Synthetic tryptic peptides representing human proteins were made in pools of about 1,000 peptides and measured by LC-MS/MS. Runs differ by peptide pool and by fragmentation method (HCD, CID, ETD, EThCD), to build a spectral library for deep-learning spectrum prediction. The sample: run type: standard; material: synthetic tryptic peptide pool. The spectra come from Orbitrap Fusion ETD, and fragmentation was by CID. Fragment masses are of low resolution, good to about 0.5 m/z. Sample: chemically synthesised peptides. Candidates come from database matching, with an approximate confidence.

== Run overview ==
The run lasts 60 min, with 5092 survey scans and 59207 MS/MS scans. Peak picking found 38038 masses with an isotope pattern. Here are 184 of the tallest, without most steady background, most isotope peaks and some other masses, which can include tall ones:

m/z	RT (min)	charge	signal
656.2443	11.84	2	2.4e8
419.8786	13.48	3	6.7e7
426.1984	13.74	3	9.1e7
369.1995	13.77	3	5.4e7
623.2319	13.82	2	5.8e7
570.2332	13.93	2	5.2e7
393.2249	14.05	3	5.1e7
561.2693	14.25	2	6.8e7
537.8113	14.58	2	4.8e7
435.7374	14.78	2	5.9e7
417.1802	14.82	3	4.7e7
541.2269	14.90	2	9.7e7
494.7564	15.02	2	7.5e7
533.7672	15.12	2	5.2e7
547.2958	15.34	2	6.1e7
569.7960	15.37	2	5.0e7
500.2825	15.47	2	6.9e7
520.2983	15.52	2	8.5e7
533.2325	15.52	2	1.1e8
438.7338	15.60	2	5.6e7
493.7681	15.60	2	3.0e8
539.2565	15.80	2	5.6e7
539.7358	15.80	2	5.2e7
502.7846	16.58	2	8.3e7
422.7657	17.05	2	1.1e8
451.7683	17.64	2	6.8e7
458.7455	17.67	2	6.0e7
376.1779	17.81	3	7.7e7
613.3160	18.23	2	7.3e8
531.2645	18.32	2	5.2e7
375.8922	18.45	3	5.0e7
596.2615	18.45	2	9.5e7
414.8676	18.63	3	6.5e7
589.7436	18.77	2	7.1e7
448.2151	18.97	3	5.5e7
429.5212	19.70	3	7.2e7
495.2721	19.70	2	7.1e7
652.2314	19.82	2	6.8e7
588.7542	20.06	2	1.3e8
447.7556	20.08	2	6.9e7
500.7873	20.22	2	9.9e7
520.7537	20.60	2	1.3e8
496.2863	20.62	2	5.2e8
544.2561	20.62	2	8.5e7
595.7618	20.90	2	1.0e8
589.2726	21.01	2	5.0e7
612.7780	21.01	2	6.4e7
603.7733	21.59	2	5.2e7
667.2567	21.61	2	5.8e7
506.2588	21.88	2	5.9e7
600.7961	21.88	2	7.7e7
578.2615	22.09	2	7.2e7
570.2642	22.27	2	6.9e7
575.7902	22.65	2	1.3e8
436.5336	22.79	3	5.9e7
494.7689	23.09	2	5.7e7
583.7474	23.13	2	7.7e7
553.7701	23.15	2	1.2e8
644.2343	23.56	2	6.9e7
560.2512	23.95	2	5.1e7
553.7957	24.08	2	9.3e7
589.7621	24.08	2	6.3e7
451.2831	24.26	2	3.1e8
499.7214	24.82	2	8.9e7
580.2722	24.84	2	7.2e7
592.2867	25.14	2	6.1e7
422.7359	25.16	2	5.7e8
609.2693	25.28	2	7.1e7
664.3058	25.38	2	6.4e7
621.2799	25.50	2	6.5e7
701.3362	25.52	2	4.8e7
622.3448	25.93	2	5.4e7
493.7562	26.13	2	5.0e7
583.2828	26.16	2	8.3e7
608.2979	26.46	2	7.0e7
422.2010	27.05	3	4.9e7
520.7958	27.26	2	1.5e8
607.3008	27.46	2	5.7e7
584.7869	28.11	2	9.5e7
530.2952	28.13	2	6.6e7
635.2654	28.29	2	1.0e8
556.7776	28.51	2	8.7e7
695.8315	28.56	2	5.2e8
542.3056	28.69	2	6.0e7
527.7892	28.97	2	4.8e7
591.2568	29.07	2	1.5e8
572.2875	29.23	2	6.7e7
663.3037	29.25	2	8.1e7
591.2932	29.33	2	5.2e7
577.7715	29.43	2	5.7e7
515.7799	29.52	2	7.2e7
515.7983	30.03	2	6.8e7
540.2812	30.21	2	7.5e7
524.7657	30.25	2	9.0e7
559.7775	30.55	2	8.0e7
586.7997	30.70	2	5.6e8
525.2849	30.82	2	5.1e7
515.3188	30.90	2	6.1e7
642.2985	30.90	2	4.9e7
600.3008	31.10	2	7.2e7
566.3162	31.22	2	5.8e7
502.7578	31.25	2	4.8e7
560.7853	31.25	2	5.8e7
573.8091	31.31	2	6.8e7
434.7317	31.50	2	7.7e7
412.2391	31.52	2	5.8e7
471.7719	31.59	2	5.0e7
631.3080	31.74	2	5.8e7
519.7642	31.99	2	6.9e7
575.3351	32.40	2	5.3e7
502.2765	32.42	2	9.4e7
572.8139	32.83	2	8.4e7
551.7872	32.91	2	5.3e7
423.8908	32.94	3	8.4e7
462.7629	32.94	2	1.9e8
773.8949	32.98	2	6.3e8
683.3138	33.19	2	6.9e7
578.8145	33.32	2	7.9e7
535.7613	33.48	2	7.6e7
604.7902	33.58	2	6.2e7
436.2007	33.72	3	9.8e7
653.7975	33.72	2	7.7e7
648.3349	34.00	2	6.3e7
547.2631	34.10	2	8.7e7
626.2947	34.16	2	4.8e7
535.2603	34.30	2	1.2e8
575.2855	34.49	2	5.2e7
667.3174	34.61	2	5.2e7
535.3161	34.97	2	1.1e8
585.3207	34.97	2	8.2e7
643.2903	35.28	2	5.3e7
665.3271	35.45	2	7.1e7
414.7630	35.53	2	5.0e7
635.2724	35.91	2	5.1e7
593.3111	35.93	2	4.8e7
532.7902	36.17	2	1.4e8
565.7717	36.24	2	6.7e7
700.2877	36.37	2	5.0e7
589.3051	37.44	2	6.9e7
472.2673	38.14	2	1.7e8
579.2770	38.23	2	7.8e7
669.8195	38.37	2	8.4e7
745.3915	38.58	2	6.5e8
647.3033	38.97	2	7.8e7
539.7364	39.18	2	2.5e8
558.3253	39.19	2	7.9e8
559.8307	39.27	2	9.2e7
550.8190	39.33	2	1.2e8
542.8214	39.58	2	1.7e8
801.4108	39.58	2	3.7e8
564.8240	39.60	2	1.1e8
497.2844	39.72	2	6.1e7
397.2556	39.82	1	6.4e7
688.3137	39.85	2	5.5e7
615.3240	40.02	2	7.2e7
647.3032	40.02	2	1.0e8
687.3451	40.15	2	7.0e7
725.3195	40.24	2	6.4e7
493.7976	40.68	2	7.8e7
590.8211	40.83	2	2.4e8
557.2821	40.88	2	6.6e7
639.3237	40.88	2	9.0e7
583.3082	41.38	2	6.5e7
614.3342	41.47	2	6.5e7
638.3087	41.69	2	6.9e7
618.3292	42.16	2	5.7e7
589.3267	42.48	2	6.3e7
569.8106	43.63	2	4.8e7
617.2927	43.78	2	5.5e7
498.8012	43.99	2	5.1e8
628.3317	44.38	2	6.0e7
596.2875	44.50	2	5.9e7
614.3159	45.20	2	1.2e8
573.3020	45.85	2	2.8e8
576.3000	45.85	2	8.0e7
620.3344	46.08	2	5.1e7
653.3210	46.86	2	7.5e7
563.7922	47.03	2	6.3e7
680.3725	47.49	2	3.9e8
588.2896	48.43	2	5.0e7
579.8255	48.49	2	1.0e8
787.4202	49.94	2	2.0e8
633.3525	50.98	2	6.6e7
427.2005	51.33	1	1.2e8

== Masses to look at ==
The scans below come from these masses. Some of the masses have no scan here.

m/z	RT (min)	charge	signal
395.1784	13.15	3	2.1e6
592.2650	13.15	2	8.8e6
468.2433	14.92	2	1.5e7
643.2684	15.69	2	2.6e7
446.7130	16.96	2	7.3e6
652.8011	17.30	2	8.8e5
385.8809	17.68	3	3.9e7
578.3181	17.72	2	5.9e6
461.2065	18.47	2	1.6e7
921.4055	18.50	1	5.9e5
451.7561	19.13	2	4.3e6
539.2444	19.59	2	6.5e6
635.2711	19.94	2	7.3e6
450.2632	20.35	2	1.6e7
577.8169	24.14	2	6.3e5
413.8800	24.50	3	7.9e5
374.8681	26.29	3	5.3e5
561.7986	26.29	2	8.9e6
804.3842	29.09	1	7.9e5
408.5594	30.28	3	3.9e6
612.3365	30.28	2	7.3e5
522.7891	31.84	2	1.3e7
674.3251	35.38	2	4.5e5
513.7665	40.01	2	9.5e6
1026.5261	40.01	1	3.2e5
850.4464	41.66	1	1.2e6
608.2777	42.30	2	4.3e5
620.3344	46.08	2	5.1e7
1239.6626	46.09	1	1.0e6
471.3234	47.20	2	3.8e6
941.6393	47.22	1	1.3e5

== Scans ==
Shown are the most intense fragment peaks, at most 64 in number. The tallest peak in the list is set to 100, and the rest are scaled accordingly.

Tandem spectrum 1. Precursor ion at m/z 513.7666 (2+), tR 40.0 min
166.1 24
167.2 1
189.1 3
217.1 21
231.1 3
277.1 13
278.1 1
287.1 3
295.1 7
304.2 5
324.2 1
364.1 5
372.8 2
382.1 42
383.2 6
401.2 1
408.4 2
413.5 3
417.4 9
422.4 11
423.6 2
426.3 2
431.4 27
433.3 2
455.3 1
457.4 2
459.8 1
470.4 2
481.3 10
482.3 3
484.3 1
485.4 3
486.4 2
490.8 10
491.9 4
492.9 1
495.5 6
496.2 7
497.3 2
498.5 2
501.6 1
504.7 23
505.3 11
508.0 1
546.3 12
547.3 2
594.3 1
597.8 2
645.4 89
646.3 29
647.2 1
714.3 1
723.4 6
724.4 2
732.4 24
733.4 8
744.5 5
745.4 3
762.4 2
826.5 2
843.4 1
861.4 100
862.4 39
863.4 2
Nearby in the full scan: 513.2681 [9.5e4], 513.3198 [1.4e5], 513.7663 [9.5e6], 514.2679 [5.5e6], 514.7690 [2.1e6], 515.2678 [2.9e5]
Suggested sequence: FRELVSEF
How sure: almost certain, 99%
Marked peaks:
* 166.1 = y1
* 277.1 = y2-H2O
* 287.1 = b2-NH3
* 295.1 = y2
* 304.2 = b2
* 364.1 = y3-H2O
* 382.1 = y3
* 383.2 = y3 isotope
* 422.4 = b7-H2O^2+
* 431.4 = b7^2+ or y7-H2O^2+
* 481.3 = y4
* 482.3 = y4 isotope
* 504.7 = prec-H2O^2+
* 546.3 = b4
* 547.3 = b4 isotope
* 645.4 = b5
* 646.3 = b5 isotope
* 723.4 = y6
* 724.4 = y6 isotope
* 732.4 = b6
* 733.4 = b6 isotope
* 861.4 = b7
* 862.4 = b7 isotope

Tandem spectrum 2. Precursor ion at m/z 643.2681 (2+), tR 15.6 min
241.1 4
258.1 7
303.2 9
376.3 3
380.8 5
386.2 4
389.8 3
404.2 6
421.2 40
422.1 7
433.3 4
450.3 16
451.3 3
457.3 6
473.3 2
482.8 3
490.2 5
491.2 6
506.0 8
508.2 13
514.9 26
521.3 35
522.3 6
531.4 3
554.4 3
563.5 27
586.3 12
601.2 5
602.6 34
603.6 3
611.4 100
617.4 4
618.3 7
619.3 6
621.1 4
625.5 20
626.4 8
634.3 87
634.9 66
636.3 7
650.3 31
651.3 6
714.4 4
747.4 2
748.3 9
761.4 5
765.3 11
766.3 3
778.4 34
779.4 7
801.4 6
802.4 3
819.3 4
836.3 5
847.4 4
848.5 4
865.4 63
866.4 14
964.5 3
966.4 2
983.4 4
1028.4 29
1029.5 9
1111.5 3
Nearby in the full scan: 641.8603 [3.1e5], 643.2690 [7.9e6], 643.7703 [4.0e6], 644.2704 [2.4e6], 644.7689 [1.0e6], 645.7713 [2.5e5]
Suggested sequence: C(cam)PYSQEAM(ox)QR
How sure: almost certain, 99%
Marked peaks:
* 258.1 = b2
* 303.2 = y2
* 389.8 = y6^2+
* 421.2 = b3
* 422.1 = b3 isotope
* 450.3 = y3
* 451.3 = y3 isotope
* 490.2 = b4-H2O
* 506.0 = y8-H2O^2+
* 508.2 = b4
* 514.9 = y8^2+
* 521.3 = y4
* 522.3 = y4 isotope
* 563.5 = y9^2+
* 618.3 = b5-H2O
* 634.3 = prec-H2O^2+
* 636.3 = b5
* 650.3 = y5
* 651.3 = y5 isotope
* 747.4 = b6-H2O
* 748.3 = b6-NH3
* 761.4 = y6-NH3
* 765.3 = b6
* 766.3 = b6 isotope
* 778.4 = y6
* 779.4 = y6 isotope
* 819.3 = b7-NH3
* 836.3 = b7
* 847.4 = y7-H2O
* 848.5 = y7-NH3
* 865.4 = y7
* 866.4 = y7 isotope
* 966.4 = b8-NH3
* 983.4 = b8
* 1028.4 = y8
* 1029.5 = y8 isotope
* 1111.5 = b9

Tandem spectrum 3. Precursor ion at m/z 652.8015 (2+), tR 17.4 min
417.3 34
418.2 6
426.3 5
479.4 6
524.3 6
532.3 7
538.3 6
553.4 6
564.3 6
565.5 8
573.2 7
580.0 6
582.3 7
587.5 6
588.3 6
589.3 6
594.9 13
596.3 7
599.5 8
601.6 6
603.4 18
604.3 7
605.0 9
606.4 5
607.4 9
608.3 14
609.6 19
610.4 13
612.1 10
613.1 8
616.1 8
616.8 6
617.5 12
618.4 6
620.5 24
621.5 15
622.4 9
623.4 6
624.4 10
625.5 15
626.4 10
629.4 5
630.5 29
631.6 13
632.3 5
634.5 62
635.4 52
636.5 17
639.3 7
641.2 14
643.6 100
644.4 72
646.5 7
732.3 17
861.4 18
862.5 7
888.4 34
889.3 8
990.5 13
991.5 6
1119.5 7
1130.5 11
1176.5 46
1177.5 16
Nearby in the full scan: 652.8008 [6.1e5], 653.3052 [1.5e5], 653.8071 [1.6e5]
Suggested sequence: KGEEEEADLER
How sure: almost certain, 99%
Marked peaks:
* 417.3 = y3
* 418.2 = y3 isotope
* 426.3 = b4-H2O
* 532.3 = y4
* 573.2 = b5
* 603.4 = y5
* 604.3 = y5 isotope
* 643.6 = prec-H2O^2+
* 732.3 = y6
* 861.4 = y7
* 862.5 = y7 isotope
* 888.4 = b8
* 889.3 = b8 isotope
* 990.5 = y8
* 991.5 = y8 isotope
* 1119.5 = y9
* 1130.5 = b10
* 1176.5 = y10
* 1177.5 = y10 isotope

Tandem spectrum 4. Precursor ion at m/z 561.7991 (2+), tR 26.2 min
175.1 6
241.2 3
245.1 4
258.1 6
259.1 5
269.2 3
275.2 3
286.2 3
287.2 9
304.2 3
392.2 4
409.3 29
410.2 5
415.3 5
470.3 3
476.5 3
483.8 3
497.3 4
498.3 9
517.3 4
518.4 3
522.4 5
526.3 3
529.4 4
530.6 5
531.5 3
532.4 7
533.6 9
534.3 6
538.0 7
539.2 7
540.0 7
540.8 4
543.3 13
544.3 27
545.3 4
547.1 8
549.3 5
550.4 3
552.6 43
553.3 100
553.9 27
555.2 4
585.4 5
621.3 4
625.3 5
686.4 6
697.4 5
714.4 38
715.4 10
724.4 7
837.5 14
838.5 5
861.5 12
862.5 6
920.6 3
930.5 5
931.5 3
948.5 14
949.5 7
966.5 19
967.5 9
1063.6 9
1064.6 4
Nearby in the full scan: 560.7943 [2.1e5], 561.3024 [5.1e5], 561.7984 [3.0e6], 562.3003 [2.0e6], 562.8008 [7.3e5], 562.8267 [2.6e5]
Suggested sequence: RELVSEFSR
How sure: almost certain, 99%
Marked peaks:
* 175.1 = y1
* 245.1 = y2-NH3
* 258.1 = a2
* 269.2 = b2-NH3
* 286.2 = b2
* 392.2 = y3-NH3
* 409.3 = y3
* 410.2 = y3 isotope
* 483.8 = y8^2+
* 498.3 = b4
* 553.3 = prec-H2O^2+
* 585.4 = b5
* 625.3 = y5
* 686.4 = a6
* 697.4 = b6-NH3
* 714.4 = b6
* 715.4 = b6 isotope
* 724.4 = y6
* 837.5 = y7
* 838.5 = y7 isotope
* 861.5 = b7
* 862.5 = b7 isotope
* 920.6 = a8
* 930.5 = b8-H2O
* 948.5 = b8
* 966.5 = y8
* 967.5 = y8 isotope

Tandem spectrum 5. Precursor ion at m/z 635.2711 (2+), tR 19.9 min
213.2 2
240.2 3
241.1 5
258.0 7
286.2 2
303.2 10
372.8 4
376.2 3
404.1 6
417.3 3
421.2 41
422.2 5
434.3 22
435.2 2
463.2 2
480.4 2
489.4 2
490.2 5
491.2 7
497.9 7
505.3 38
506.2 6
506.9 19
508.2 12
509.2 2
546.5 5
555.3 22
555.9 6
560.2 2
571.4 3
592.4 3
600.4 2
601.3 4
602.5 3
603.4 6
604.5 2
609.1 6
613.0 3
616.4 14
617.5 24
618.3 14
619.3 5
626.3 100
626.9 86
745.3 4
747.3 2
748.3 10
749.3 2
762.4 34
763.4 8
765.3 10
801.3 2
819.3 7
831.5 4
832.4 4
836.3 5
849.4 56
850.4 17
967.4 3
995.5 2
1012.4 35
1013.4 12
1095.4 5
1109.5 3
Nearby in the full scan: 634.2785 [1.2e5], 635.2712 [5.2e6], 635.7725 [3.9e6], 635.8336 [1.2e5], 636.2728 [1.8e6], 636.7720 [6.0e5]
Compared with scan 2, the neutral mass is about 15.99 Da lighter. The peaks in common include that scan's b2, b3, b4, b6, b7 and y2. Moved by the same mass: scan 2's b8 to 967.4, b9 to 1095.4, y3 to 434.3, y4 to 505.3, y6 to 762.4.
Suggested sequence: C(cam)PYSQEAMQR
How sure: almost certain, 99%
Marked peaks:
* 240.2 = b2-H2O
* 258.0 = b2
* 286.2 = y2-NH3
* 303.2 = y2
* 417.3 = y3-NH3
* 421.2 = b3
* 422.2 = b3 isotope
* 434.3 = y3
* 435.2 = y3 isotope
* 490.2 = b4-H2O
* 505.3 = y4
* 506.2 = y4 isotope
* 506.9 = y8^2+
* 508.2 = b4
* 509.2 = b4 isotope
* 555.3 = y9^2+
* 616.4 = y5-H2O
* 626.3 = prec-H2O^2+
* 745.3 = y6-NH3
* 747.3 = b6-H2O
* 748.3 = b6-NH3
* 749.3 = b6-NH3 isotope
* 762.4 = y6
* 763.4 = y6 isotope
* 765.3 = b6
* 819.3 = b7-NH3
* 831.5 = y7-H2O
* 836.3 = b7
* 849.4 = y7
* 850.4 = y7 isotope
* 967.4 = b8
* 995.5 = y8-NH3
* 1012.4 = y8
* 1013.4 = y8 isotope
* 1095.4 = b9
* 1109.5 = y9

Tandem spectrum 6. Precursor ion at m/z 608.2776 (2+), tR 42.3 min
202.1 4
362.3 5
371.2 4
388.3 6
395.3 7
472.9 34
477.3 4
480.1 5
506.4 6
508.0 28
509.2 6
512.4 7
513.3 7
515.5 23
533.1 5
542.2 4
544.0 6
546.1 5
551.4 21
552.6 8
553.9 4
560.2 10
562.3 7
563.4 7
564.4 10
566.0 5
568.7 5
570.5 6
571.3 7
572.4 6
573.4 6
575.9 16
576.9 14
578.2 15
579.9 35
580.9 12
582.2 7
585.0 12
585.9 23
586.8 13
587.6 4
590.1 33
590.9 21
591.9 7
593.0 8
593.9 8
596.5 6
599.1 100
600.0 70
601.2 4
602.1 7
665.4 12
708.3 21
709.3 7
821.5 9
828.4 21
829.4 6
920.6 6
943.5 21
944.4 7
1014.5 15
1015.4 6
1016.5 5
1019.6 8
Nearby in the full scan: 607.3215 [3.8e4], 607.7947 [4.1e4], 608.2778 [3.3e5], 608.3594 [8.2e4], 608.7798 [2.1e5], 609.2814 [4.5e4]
Suggested sequence: NSADYSSESKK
How sure: almost certain, 99%
Marked peaks:
* 202.1 = b2
* 362.3 = y3
* 371.2 = b4-NH3
* 388.3 = b4
* 508.0 = y9^2+
* 551.4 = y10^2+ or b5
* 599.1 = prec-H2O^2+
* 665.4 = y6
* 708.3 = b7-NH3
* 709.3 = b7-NH3 isotope
* 828.4 = y7
* 829.4 = y7 isotope
* 943.5 = y8
* 944.4 = y8 isotope
* 1014.5 = y9
* 1015.4 = y9 isotope

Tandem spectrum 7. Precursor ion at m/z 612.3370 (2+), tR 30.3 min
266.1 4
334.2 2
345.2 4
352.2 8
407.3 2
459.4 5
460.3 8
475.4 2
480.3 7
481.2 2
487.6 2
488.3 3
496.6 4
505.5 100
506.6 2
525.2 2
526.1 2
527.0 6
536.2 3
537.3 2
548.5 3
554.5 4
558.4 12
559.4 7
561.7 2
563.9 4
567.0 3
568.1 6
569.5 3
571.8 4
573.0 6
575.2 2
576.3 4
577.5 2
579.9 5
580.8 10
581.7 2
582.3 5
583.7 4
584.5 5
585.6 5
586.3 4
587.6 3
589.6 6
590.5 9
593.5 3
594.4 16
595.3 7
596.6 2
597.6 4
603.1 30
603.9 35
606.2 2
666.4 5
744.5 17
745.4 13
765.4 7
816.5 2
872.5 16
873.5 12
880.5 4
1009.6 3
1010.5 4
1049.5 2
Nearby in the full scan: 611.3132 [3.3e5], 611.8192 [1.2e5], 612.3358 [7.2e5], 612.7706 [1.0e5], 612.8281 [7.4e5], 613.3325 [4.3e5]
Suggested sequence: TLHQWVNGIR
How sure: almost certain, 99%
Marked peaks:
* 334.2 = b3-H2O
* 345.2 = y3
* 352.2 = b3
* 459.4 = y4
* 480.3 = b4
* 481.2 = b4 isotope
* 505.5 = y8^2+
* 558.4 = y5
* 603.1 = prec-H2O^2+
* 666.4 = b5
* 744.5 = y6
* 765.4 = b6
* 872.5 = y7
* 1009.6 = y8
* 1049.5 = b9

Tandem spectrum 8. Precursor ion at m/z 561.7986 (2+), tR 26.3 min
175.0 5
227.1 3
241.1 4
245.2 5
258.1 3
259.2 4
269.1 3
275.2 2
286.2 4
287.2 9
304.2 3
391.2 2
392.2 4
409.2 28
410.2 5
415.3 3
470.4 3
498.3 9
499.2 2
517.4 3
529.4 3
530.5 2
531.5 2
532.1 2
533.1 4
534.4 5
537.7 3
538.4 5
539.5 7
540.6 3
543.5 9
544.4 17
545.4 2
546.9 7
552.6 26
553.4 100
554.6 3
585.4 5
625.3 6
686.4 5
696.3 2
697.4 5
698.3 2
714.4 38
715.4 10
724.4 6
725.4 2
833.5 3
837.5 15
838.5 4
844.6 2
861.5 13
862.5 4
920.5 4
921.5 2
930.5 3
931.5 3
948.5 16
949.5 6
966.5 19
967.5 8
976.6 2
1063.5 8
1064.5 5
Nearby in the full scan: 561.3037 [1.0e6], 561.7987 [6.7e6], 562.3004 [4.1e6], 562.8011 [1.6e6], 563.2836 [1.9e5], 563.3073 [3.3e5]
Same precursor as scan 4 and at about the same time. The peaks in common include that scan's b7, b8, y1, y3, y5, y6, y7 and y8.
Suggested sequence: RELVSEFSR
How sure: almost certain, 99%
Marked peaks:
* 175.0 = y1
* 245.2 = y2-NH3
* 258.1 = a2
* 269.1 = b2-NH3
* 286.2 = b2
* 391.2 = y3-H2O
* 392.2 = y3-NH3
* 409.2 = y3
* 410.2 = y3 isotope
* 498.3 = b4
* 499.2 = b4 isotope
* 552.6 = prec-H2O^2+
* 585.4 = b5
* 625.3 = y5
* 686.4 = a6
* 696.3 = b6-H2O
* 697.4 = b6-NH3
* 698.3 = b6-NH3 isotope
* 714.4 = b6
* 715.4 = b6 isotope
* 724.4 = y6
* 725.4 = y6 isotope
* 833.5 = a7
* 837.5 = y7
* 838.5 = y7 isotope
* 861.5 = b7
* 862.5 = b7 isotope
* 920.5 = a8
* 930.5 = b8-H2O
* 948.5 = b8
* 966.5 = y8
* 967.5 = y8 isotope

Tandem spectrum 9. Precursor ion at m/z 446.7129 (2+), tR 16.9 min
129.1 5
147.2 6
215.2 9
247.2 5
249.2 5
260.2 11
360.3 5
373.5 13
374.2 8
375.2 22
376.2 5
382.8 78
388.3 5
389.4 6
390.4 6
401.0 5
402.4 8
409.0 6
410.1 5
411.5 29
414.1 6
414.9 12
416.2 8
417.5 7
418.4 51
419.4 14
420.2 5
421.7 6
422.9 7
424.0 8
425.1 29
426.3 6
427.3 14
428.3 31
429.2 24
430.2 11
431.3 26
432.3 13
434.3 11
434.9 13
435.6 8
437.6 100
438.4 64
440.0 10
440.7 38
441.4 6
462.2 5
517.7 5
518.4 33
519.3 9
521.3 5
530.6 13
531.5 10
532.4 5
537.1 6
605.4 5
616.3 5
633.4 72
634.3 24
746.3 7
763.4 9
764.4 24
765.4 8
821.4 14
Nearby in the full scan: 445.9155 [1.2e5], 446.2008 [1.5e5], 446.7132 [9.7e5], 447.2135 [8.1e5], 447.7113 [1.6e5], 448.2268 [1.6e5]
Suggested sequence: AGMDSGNLK
How sure: almost certain, 99%
Marked peaks:
* 147.2 = y1
* 260.2 = b3 or y2
* 375.2 = b4
* 376.2 = b4 isotope
* 382.8 = y7^2+
* 411.5 = y8^2+
* 431.3 = y4
* 437.6 = prec-H2O^2+
* 462.2 = b5
* 518.4 = y5
* 633.4 = y6
* 634.3 = y6 isotope
* 746.3 = b8
* 764.4 = y7
* 765.4 = y7 isotope
* 821.4 = y8

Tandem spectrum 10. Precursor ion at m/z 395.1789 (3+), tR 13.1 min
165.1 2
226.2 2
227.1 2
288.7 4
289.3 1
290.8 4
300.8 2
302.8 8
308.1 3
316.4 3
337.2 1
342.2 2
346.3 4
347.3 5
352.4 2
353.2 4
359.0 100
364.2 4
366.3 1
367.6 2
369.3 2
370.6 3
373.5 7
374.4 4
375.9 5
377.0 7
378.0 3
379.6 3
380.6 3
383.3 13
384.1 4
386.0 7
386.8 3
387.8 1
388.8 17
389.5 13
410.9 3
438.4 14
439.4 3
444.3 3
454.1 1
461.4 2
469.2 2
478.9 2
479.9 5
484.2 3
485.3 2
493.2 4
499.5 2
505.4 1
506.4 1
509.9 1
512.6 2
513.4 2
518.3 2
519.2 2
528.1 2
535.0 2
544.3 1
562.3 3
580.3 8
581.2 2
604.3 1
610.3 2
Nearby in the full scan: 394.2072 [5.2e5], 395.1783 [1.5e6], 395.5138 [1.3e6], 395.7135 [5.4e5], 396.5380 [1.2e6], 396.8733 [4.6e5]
Suggested sequence: KPFAC(cam)SEC(cam)GK
How sure: almost certain, 99%
Marked peaks:
* 226.2 = b2
* 302.8 = b5^2+
* 364.2 = y3
* 389.5 = prec-H2O^3+
* 444.3 = b4
* 493.2 = y4
* 580.3 = y5
* 581.2 = y5 isotope

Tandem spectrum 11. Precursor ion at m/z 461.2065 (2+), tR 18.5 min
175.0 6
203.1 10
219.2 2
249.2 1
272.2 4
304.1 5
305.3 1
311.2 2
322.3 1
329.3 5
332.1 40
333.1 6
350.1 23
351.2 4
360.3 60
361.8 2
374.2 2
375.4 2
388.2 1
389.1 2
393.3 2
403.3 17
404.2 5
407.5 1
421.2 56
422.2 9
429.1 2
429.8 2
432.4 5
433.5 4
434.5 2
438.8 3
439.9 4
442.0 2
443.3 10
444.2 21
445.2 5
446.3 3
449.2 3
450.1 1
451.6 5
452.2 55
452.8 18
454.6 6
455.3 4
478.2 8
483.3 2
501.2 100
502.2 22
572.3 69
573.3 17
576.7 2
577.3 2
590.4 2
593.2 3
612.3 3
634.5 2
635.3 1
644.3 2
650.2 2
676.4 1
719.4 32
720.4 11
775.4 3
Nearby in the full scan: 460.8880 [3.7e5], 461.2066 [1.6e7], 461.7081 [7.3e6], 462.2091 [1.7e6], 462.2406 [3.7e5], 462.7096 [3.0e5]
Suggested sequence: DSFAGN(deam)GPR
How sure: almost certain, 99%
Marked peaks:
* 203.1 = b2
* 272.2 = y2
* 329.3 = y3
* 332.1 = b3-H2O
* 350.1 = b3
* 351.2 = b3 isotope
* 360.3 = y7^2+
* 403.3 = b4-H2O
* 404.2 = b4-H2O isotope
* 421.2 = b4
* 422.2 = b4 isotope
* 444.2 = y4
* 445.2 = y4 isotope
* 452.2 = prec-H2O^2+
* 478.2 = b5
* 501.2 = y5
* 502.2 = y5 isotope
* 572.3 = y6
* 573.3 = y6 isotope
* 593.2 = b6
* 719.4 = y7
* 720.4 = y7 isotope

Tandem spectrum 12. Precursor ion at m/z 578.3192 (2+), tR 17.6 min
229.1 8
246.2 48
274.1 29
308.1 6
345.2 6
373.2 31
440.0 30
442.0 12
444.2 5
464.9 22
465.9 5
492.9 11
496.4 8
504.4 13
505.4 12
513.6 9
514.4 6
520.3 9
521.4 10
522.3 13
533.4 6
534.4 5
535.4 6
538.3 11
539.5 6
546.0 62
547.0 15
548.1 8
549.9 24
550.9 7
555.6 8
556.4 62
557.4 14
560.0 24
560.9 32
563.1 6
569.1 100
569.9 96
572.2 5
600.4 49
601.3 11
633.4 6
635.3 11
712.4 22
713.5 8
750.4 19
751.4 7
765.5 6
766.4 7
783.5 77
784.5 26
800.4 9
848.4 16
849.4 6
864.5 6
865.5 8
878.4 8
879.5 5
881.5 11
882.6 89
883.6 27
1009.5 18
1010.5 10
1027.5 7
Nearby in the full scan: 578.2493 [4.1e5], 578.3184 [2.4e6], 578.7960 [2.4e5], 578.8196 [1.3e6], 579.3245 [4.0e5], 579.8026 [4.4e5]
Suggested sequence: C(cam)LVARPPSQK
How sure: almost certain, 99%
Marked peaks:
* 246.2 = a2
* 274.1 = b2
* 373.2 = b3
* 442.0 = y8^2+
* 444.2 = b4
* 538.3 = y5-H2O
* 556.4 = y5
* 557.4 = y5 isotope
* 569.1 = prec-H2O^2+
* 600.4 = b5
* 601.3 = b5 isotope
* 712.4 = y6
* 713.5 = y6 isotope
* 765.5 = y7-H2O
* 783.5 = y7
* 784.5 = y7 isotope
* 865.5 = y8-NH3
* 881.5 = b8
* 882.6 = y8
* 883.6 = y8 isotope
* 1009.5 = b9
* 1010.5 = b9 isotope

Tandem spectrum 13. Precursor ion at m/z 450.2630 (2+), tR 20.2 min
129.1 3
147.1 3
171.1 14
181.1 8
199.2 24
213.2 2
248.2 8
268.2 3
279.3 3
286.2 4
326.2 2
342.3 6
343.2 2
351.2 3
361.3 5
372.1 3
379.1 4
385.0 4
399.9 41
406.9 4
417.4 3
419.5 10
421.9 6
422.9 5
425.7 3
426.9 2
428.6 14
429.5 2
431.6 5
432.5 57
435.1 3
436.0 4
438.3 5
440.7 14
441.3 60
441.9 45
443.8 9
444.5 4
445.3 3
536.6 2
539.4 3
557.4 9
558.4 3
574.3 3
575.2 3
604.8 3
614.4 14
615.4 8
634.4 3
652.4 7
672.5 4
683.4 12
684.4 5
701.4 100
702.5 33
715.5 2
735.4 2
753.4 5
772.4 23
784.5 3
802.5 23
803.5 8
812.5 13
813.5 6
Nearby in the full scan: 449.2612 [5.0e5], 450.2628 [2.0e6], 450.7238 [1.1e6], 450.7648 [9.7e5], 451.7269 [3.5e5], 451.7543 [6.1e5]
Suggested sequence: PTSGPVITK
How sure: almost certain, 99%
Marked peaks:
* 129.1 = y1-H2O
* 147.1 = y1
* 171.1 = a2
* 181.1 = b2-H2O
* 199.2 = b2
* 248.2 = y2
* 268.2 = b3-H2O
* 286.2 = b3
* 361.3 = y3
* 441.3 = prec-H2O^2+
* 557.4 = y5
* 558.4 = y5 isotope
* 614.4 = y6
* 615.4 = y6 isotope
* 634.4 = b7-H2O
* 652.4 = b7
* 683.4 = y7-H2O
* 701.4 = y7
* 702.5 = y7 isotope
* 735.4 = b8-H2O
* 753.4 = b8
* 784.5 = y8-H2O
* 802.5 = y8
* 803.5 = y8 isotope

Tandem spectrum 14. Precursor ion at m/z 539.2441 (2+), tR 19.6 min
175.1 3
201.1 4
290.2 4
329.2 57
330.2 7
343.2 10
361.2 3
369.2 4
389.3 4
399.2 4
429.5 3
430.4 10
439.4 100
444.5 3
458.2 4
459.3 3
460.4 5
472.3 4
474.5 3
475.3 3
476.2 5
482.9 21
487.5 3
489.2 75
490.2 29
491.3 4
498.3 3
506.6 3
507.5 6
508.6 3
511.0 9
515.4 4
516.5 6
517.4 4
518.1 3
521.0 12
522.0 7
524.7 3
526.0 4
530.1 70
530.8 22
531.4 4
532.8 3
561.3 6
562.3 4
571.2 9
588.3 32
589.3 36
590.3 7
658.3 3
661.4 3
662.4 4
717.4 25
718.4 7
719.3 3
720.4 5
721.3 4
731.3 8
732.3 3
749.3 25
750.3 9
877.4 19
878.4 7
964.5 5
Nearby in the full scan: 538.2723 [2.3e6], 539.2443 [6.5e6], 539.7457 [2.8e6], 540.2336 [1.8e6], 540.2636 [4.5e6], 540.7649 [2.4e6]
Suggested sequence: LSC(cam)EVC(cam)PGR
How sure: almost certain, 99%
Marked peaks:
* 175.1 = y1
* 201.1 = b2
* 329.2 = y3
* 343.2 = b3-H2O
* 361.2 = b3
* 430.4 = y7-H2O^2+
* 439.4 = y7^2+
* 482.9 = y8^2+
* 489.2 = y4
* 530.1 = prec-H2O^2+
* 561.3 = a5
* 571.2 = b5-H2O
* 588.3 = y5
* 589.3 = b5
* 590.3 = b5 isotope
* 717.4 = y6
* 718.4 = y6 isotope
* 731.3 = b6-H2O
* 732.3 = b6-H2O isotope
* 749.3 = b6
* 750.3 = b6 isotope
* 877.4 = y7
* 878.4 = y7 isotope
* 964.5 = y8

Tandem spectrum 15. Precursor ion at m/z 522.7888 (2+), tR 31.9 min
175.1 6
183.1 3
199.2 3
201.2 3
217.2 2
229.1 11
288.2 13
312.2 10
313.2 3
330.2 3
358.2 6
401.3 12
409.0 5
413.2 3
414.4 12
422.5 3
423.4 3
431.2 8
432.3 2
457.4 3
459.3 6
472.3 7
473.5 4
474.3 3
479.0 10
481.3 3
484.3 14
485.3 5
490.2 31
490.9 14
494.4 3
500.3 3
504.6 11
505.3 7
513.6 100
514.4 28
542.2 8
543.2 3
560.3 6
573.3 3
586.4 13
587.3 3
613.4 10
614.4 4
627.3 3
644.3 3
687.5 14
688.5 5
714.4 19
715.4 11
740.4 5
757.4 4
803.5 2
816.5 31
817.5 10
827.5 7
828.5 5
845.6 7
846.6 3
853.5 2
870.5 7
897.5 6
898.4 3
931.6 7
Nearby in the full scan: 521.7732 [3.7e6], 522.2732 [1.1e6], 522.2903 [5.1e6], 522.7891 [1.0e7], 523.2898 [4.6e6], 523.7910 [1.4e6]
Suggested sequence: LDETNALLR
How sure: almost certain, 99%
Marked peaks:
* 175.1 = y1
* 201.2 = a2
* 229.1 = b2
* 288.2 = y2
* 330.2 = a3
* 358.2 = b3
* 401.3 = y3
* 431.2 = a4
* 459.3 = b4
* 472.3 = y4
* 513.6 = prec-H2O^2+
* 573.3 = b5
* 586.4 = y5
* 587.3 = y5 isotope
* 627.3 = b6-NH3
* 644.3 = b6
* 687.5 = y6
* 688.5 = y6 isotope
* 740.4 = b7-NH3
* 757.4 = b7
* 816.5 = y7
* 817.5 = y7 isotope
* 853.5 = b8-NH3
* 870.5 = b8
* 931.6 = y8

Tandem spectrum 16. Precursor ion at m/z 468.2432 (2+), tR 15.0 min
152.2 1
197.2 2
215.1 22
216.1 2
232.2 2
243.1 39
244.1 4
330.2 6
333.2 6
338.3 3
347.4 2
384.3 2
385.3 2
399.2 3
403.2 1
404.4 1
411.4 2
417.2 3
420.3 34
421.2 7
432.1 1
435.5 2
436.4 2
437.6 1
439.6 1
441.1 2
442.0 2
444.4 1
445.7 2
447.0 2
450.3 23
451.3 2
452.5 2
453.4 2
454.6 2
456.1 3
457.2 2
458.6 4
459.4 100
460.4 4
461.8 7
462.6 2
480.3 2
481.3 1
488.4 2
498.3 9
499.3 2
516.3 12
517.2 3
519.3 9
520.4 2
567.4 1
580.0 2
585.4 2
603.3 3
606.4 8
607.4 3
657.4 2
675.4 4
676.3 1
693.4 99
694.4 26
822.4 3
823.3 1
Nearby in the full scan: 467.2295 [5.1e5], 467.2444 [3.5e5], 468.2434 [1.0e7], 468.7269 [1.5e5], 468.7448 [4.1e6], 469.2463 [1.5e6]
Suggested sequence: LESSVSTGR
How sure: almost certain, 99%
Marked peaks:
* 215.1 = a2 or y2-NH3
* 232.2 = y2
* 243.1 = b2
* 330.2 = b3
* 333.2 = y3
* 399.2 = b4-H2O
* 417.2 = b4
* 420.3 = y4
* 421.2 = y4 isotope
* 459.4 = prec-H2O^2+
* 498.3 = b5-H2O
* 516.3 = b5
* 517.2 = b5 isotope
* 519.3 = y5
* 520.4 = y5 isotope
* 603.3 = b6
* 606.4 = y6
* 607.4 = y6 isotope
* 675.4 = y7-H2O
* 693.4 = y7
* 694.4 = y7 isotope
* 822.4 = y8
* 823.3 = y8 isotope

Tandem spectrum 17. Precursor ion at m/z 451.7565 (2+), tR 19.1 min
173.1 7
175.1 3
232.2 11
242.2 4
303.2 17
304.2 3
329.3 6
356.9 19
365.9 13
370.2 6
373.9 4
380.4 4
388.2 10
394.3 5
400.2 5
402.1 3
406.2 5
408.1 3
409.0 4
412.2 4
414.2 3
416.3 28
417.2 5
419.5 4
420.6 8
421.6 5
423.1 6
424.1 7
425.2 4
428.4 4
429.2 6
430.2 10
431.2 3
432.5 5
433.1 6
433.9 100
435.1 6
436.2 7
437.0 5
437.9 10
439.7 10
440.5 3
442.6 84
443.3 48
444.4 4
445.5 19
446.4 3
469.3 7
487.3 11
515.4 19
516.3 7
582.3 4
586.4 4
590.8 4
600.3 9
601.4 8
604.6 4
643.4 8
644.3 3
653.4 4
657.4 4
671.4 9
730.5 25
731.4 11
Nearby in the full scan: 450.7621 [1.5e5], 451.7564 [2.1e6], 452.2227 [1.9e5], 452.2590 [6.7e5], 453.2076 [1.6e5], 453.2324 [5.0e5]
Suggested sequence: no reliable match

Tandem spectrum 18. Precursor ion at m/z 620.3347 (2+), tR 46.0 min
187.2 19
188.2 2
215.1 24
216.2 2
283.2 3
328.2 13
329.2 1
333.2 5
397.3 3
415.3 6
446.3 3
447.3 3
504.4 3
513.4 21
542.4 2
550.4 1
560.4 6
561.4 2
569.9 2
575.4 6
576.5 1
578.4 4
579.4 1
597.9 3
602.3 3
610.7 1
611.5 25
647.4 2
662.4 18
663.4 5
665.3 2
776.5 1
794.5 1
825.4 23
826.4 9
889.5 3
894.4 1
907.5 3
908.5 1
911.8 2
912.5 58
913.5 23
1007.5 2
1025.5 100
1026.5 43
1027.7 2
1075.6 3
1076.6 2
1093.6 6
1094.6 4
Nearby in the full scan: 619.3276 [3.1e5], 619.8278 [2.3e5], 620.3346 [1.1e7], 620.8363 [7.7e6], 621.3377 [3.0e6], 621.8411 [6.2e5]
Suggested sequence: TLLSYSELWK
How sure: almost certain, 99%
Marked peaks:
* 187.2 = a2
* 215.1 = b2
* 328.2 = b3
* 333.2 = y2
* 397.3 = b4-H2O
* 415.3 = b4
* 446.3 = y3
* 504.4 = y8-H2O^2+
* 513.4 = y8^2+
* 560.4 = b5-H2O
* 561.4 = b5-H2O isotope
* 575.4 = y4
* 576.5 = y4 isotope
* 578.4 = b5
* 579.4 = b5 isotope
* 611.5 = prec-H2O^2+
* 647.4 = b6-H2O
* 662.4 = y5
* 663.4 = y5 isotope
* 665.3 = b6
* 825.4 = y6
* 826.4 = y6 isotope
* 889.5 = b8-H2O
* 907.5 = b8
* 908.5 = b8 isotope
* 912.5 = y7
* 913.5 = y7 isotope
* 1007.5 = y8-H2O
* 1025.5 = y8
* 1026.5 = y8 isotope
* 1075.6 = b9-H2O
* 1076.6 = b9-H2O isotope
* 1093.6 = b9
* 1094.6 = b9 isotope

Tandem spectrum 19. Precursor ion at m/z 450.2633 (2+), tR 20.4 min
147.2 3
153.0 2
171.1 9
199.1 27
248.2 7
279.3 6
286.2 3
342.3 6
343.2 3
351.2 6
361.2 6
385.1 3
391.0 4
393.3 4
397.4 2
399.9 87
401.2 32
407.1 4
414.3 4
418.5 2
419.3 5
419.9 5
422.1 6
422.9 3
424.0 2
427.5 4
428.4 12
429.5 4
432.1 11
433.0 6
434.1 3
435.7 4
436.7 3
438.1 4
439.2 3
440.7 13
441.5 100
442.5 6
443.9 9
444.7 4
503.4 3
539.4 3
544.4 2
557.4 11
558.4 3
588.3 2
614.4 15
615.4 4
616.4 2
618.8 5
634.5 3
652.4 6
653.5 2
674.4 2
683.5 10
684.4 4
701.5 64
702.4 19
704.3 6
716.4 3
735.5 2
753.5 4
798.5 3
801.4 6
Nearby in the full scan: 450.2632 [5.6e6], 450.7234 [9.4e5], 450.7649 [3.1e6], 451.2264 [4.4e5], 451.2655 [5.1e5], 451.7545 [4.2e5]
Same precursor as scan 13 and at about the same time. Recurring here: scan 13's b7, b8, y1, y2, y3, y5, y6 and y7.
Suggested sequence: PTSGPVITK
How sure: highly likely, 95%
Marked peaks:
* 147.2 = y1
* 171.1 = a2
* 199.1 = b2
* 248.2 = y2
* 286.2 = b3
* 361.2 = y3
* 441.5 = prec-H2O^2+
* 557.4 = y5
* 558.4 = y5 isotope
* 614.4 = y6
* 615.4 = y6 isotope
* 634.5 = b7-H2O
* 652.4 = b7
* 653.5 = b7 isotope
* 683.5 = y7-H2O
* 701.5 = y7
* 702.4 = y7 isotope
* 735.5 = b8-H2O
* 753.5 = b8

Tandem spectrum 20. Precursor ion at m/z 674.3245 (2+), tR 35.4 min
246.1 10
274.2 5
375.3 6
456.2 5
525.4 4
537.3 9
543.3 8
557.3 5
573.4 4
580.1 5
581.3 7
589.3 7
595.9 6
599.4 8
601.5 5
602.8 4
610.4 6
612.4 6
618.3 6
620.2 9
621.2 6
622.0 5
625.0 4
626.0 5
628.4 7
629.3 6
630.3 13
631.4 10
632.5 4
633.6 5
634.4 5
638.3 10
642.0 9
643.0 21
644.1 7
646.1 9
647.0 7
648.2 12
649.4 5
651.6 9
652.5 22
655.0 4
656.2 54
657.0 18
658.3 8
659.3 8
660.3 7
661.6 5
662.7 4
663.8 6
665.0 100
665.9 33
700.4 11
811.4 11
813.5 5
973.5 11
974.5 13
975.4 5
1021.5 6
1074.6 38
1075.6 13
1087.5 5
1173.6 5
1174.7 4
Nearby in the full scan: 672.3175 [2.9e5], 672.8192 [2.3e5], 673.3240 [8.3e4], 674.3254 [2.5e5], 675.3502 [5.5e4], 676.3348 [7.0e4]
Suggested sequence: C(cam)ITC(cam)IYYLNK
How sure: almost certain, 99%
Marked peaks:
* 246.1 = a2
* 274.2 = b2
* 375.3 = b3
* 537.3 = y4
* 630.3 = b5-H2O
* 648.2 = b5
* 649.4 = b5 isotope
* 665.0 = prec-H2O^2+
* 700.4 = y5
* 811.4 = b6
* 813.5 = y6
* 973.5 = y7
* 974.5 = b7
* 975.4 = b7 isotope
* 1074.6 = y8
* 1075.6 = y8 isotope
* 1087.5 = b8

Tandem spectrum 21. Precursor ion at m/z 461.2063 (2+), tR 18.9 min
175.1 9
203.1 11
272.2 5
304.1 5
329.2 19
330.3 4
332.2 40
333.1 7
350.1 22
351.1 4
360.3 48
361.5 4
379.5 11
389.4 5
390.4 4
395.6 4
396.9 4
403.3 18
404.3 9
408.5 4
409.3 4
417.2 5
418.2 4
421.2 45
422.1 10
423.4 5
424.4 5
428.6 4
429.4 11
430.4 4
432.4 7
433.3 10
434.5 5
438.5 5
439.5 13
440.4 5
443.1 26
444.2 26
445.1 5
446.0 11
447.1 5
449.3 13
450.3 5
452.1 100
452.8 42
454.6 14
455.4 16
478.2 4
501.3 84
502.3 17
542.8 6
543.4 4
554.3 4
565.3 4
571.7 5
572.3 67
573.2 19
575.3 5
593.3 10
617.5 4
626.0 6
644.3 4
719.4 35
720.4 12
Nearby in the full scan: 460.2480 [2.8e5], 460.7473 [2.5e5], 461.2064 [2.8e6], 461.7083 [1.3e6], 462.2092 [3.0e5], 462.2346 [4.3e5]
Same precursor as scan 11 and at about the same time. Shared peaks include scan 11's b5, b6, y2, y3, y5, y6, y7 and y7^2+.
Suggested sequence: DSFAGN(deam)GPR
How sure: almost certain, 99%
Marked peaks:
* 175.1 = y1 or a2
* 203.1 = b2
* 272.2 = y2
* 329.2 = y3
* 332.2 = b3-H2O
* 350.1 = b3
* 351.1 = b3 isotope
* 360.3 = y7^2+
* 421.2 = b4
* 422.1 = b4 isotope
* 452.1 = prec-H2O^2+
* 478.2 = b5
* 501.3 = y5
* 502.3 = y5 isotope
* 554.3 = y6-H2O
* 572.3 = y6
* 573.2 = y6 isotope
* 575.3 = b6-H2O
* 593.3 = b6
* 719.4 = y7
* 720.4 = y7 isotope

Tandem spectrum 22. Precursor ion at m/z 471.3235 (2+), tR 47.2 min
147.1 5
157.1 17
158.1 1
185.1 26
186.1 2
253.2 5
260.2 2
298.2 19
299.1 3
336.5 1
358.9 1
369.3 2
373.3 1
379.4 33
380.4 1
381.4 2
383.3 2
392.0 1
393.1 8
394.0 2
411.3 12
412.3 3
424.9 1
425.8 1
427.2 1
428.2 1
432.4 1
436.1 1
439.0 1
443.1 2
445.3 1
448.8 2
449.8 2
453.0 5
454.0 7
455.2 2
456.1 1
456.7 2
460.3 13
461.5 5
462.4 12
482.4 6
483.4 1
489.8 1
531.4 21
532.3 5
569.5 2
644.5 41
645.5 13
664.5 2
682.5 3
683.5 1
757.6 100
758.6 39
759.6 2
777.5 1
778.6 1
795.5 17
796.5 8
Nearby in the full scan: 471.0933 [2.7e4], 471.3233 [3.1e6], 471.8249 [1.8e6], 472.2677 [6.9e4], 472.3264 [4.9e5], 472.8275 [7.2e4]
Suggested sequence: AIIIASLIK
How sure: almost certain, 99%
Marked peaks:
* 147.1 = y1
* 157.1 = a2
* 185.1 = b2
* 260.2 = y2
* 298.2 = b3
* 379.4 = y7^2+
* 383.3 = a4
* 411.3 = b4
* 412.3 = b4 isotope
* 460.3 = y4
* 461.5 = y4 isotope
* 462.4 = prec-H2O^2+
* 482.4 = b5
* 483.4 = b5 isotope
* 531.4 = y5
* 532.3 = y5 isotope
* 644.5 = y6
* 645.5 = y6 isotope
* 682.5 = b7
* 683.5 = b7 isotope
* 757.6 = y7
* 758.6 = y7 isotope
* 795.5 = b8
* 796.5 = b8 isotope

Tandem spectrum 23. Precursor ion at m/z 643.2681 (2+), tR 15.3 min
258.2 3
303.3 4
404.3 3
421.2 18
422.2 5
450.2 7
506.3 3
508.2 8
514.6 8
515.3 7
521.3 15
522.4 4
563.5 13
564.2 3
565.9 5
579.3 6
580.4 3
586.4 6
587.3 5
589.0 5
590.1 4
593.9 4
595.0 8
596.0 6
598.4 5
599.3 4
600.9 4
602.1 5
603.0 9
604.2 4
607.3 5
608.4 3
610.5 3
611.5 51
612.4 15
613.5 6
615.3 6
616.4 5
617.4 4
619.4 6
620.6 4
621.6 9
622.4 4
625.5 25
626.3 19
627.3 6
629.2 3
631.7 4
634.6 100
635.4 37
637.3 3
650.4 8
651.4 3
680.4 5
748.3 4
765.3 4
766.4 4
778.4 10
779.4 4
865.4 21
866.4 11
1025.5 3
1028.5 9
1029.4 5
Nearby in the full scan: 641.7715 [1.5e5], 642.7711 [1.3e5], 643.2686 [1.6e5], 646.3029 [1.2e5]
The same precursor as scan 2 and at about the same time. Shared peaks include that scan's y2, y3, y4, y5, y6, y7, y8 and y9^2+.
Suggested sequence: C(cam)PYSQEAM(ox)QR
How sure: almost certain, 99%
Marked peaks:
* 258.2 = b2
* 303.3 = y2
* 421.2 = b3
* 422.2 = b3 isotope
* 450.2 = y3
* 508.2 = b4
* 521.3 = y4
* 522.4 = y4 isotope
* 563.5 = y9^2+
* 634.6 = prec-H2O^2+
* 650.4 = y5
* 651.4 = y5 isotope
* 748.3 = b6-NH3
* 765.3 = b6
* 778.4 = y6
* 779.4 = y6 isotope
* 865.4 = y7
* 866.4 = y7 isotope
* 1028.5 = y8
* 1029.4 = y8 isotope

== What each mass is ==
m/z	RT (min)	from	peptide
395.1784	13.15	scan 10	KPFAC(cam)SEC(cam)GK
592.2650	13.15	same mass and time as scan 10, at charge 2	KPFAC(cam)SEC(cam)GK
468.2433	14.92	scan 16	LESSVSTGR
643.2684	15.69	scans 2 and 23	C(cam)PYSQEAM(ox)QR
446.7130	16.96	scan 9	AGMDSGNLK
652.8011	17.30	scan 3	KGEEEEADLER
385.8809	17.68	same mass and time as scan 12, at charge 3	C(cam)LVARPPSQK
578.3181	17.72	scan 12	C(cam)LVARPPSQK
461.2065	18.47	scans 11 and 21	DSFAGN(deam)GPR
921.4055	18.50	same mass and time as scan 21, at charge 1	DSFAGN(deam)GPR
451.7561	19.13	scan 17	no label
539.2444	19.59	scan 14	LSC(cam)EVC(cam)PGR
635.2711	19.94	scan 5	C(cam)PYSQEAMQR
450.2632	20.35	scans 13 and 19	PTSGPVITK
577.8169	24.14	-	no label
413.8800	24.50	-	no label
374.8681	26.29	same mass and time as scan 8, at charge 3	RELVSEFSR
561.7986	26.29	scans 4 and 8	RELVSEFSR
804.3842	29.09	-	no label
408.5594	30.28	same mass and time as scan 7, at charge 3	TLHQWVNGIR
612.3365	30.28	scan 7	TLHQWVNGIR
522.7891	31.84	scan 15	LDETNALLR
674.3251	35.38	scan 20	C(cam)ITC(cam)IYYLNK
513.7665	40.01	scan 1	FRELVSEF
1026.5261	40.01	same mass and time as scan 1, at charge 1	FRELVSEF
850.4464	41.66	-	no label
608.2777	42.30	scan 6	NSADYSSESKK
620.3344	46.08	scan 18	TLLSYSELWK
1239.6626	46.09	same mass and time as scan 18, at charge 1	TLLSYSELWK
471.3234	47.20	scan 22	AIIIASLIK
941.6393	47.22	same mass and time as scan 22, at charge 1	AIIIASLIK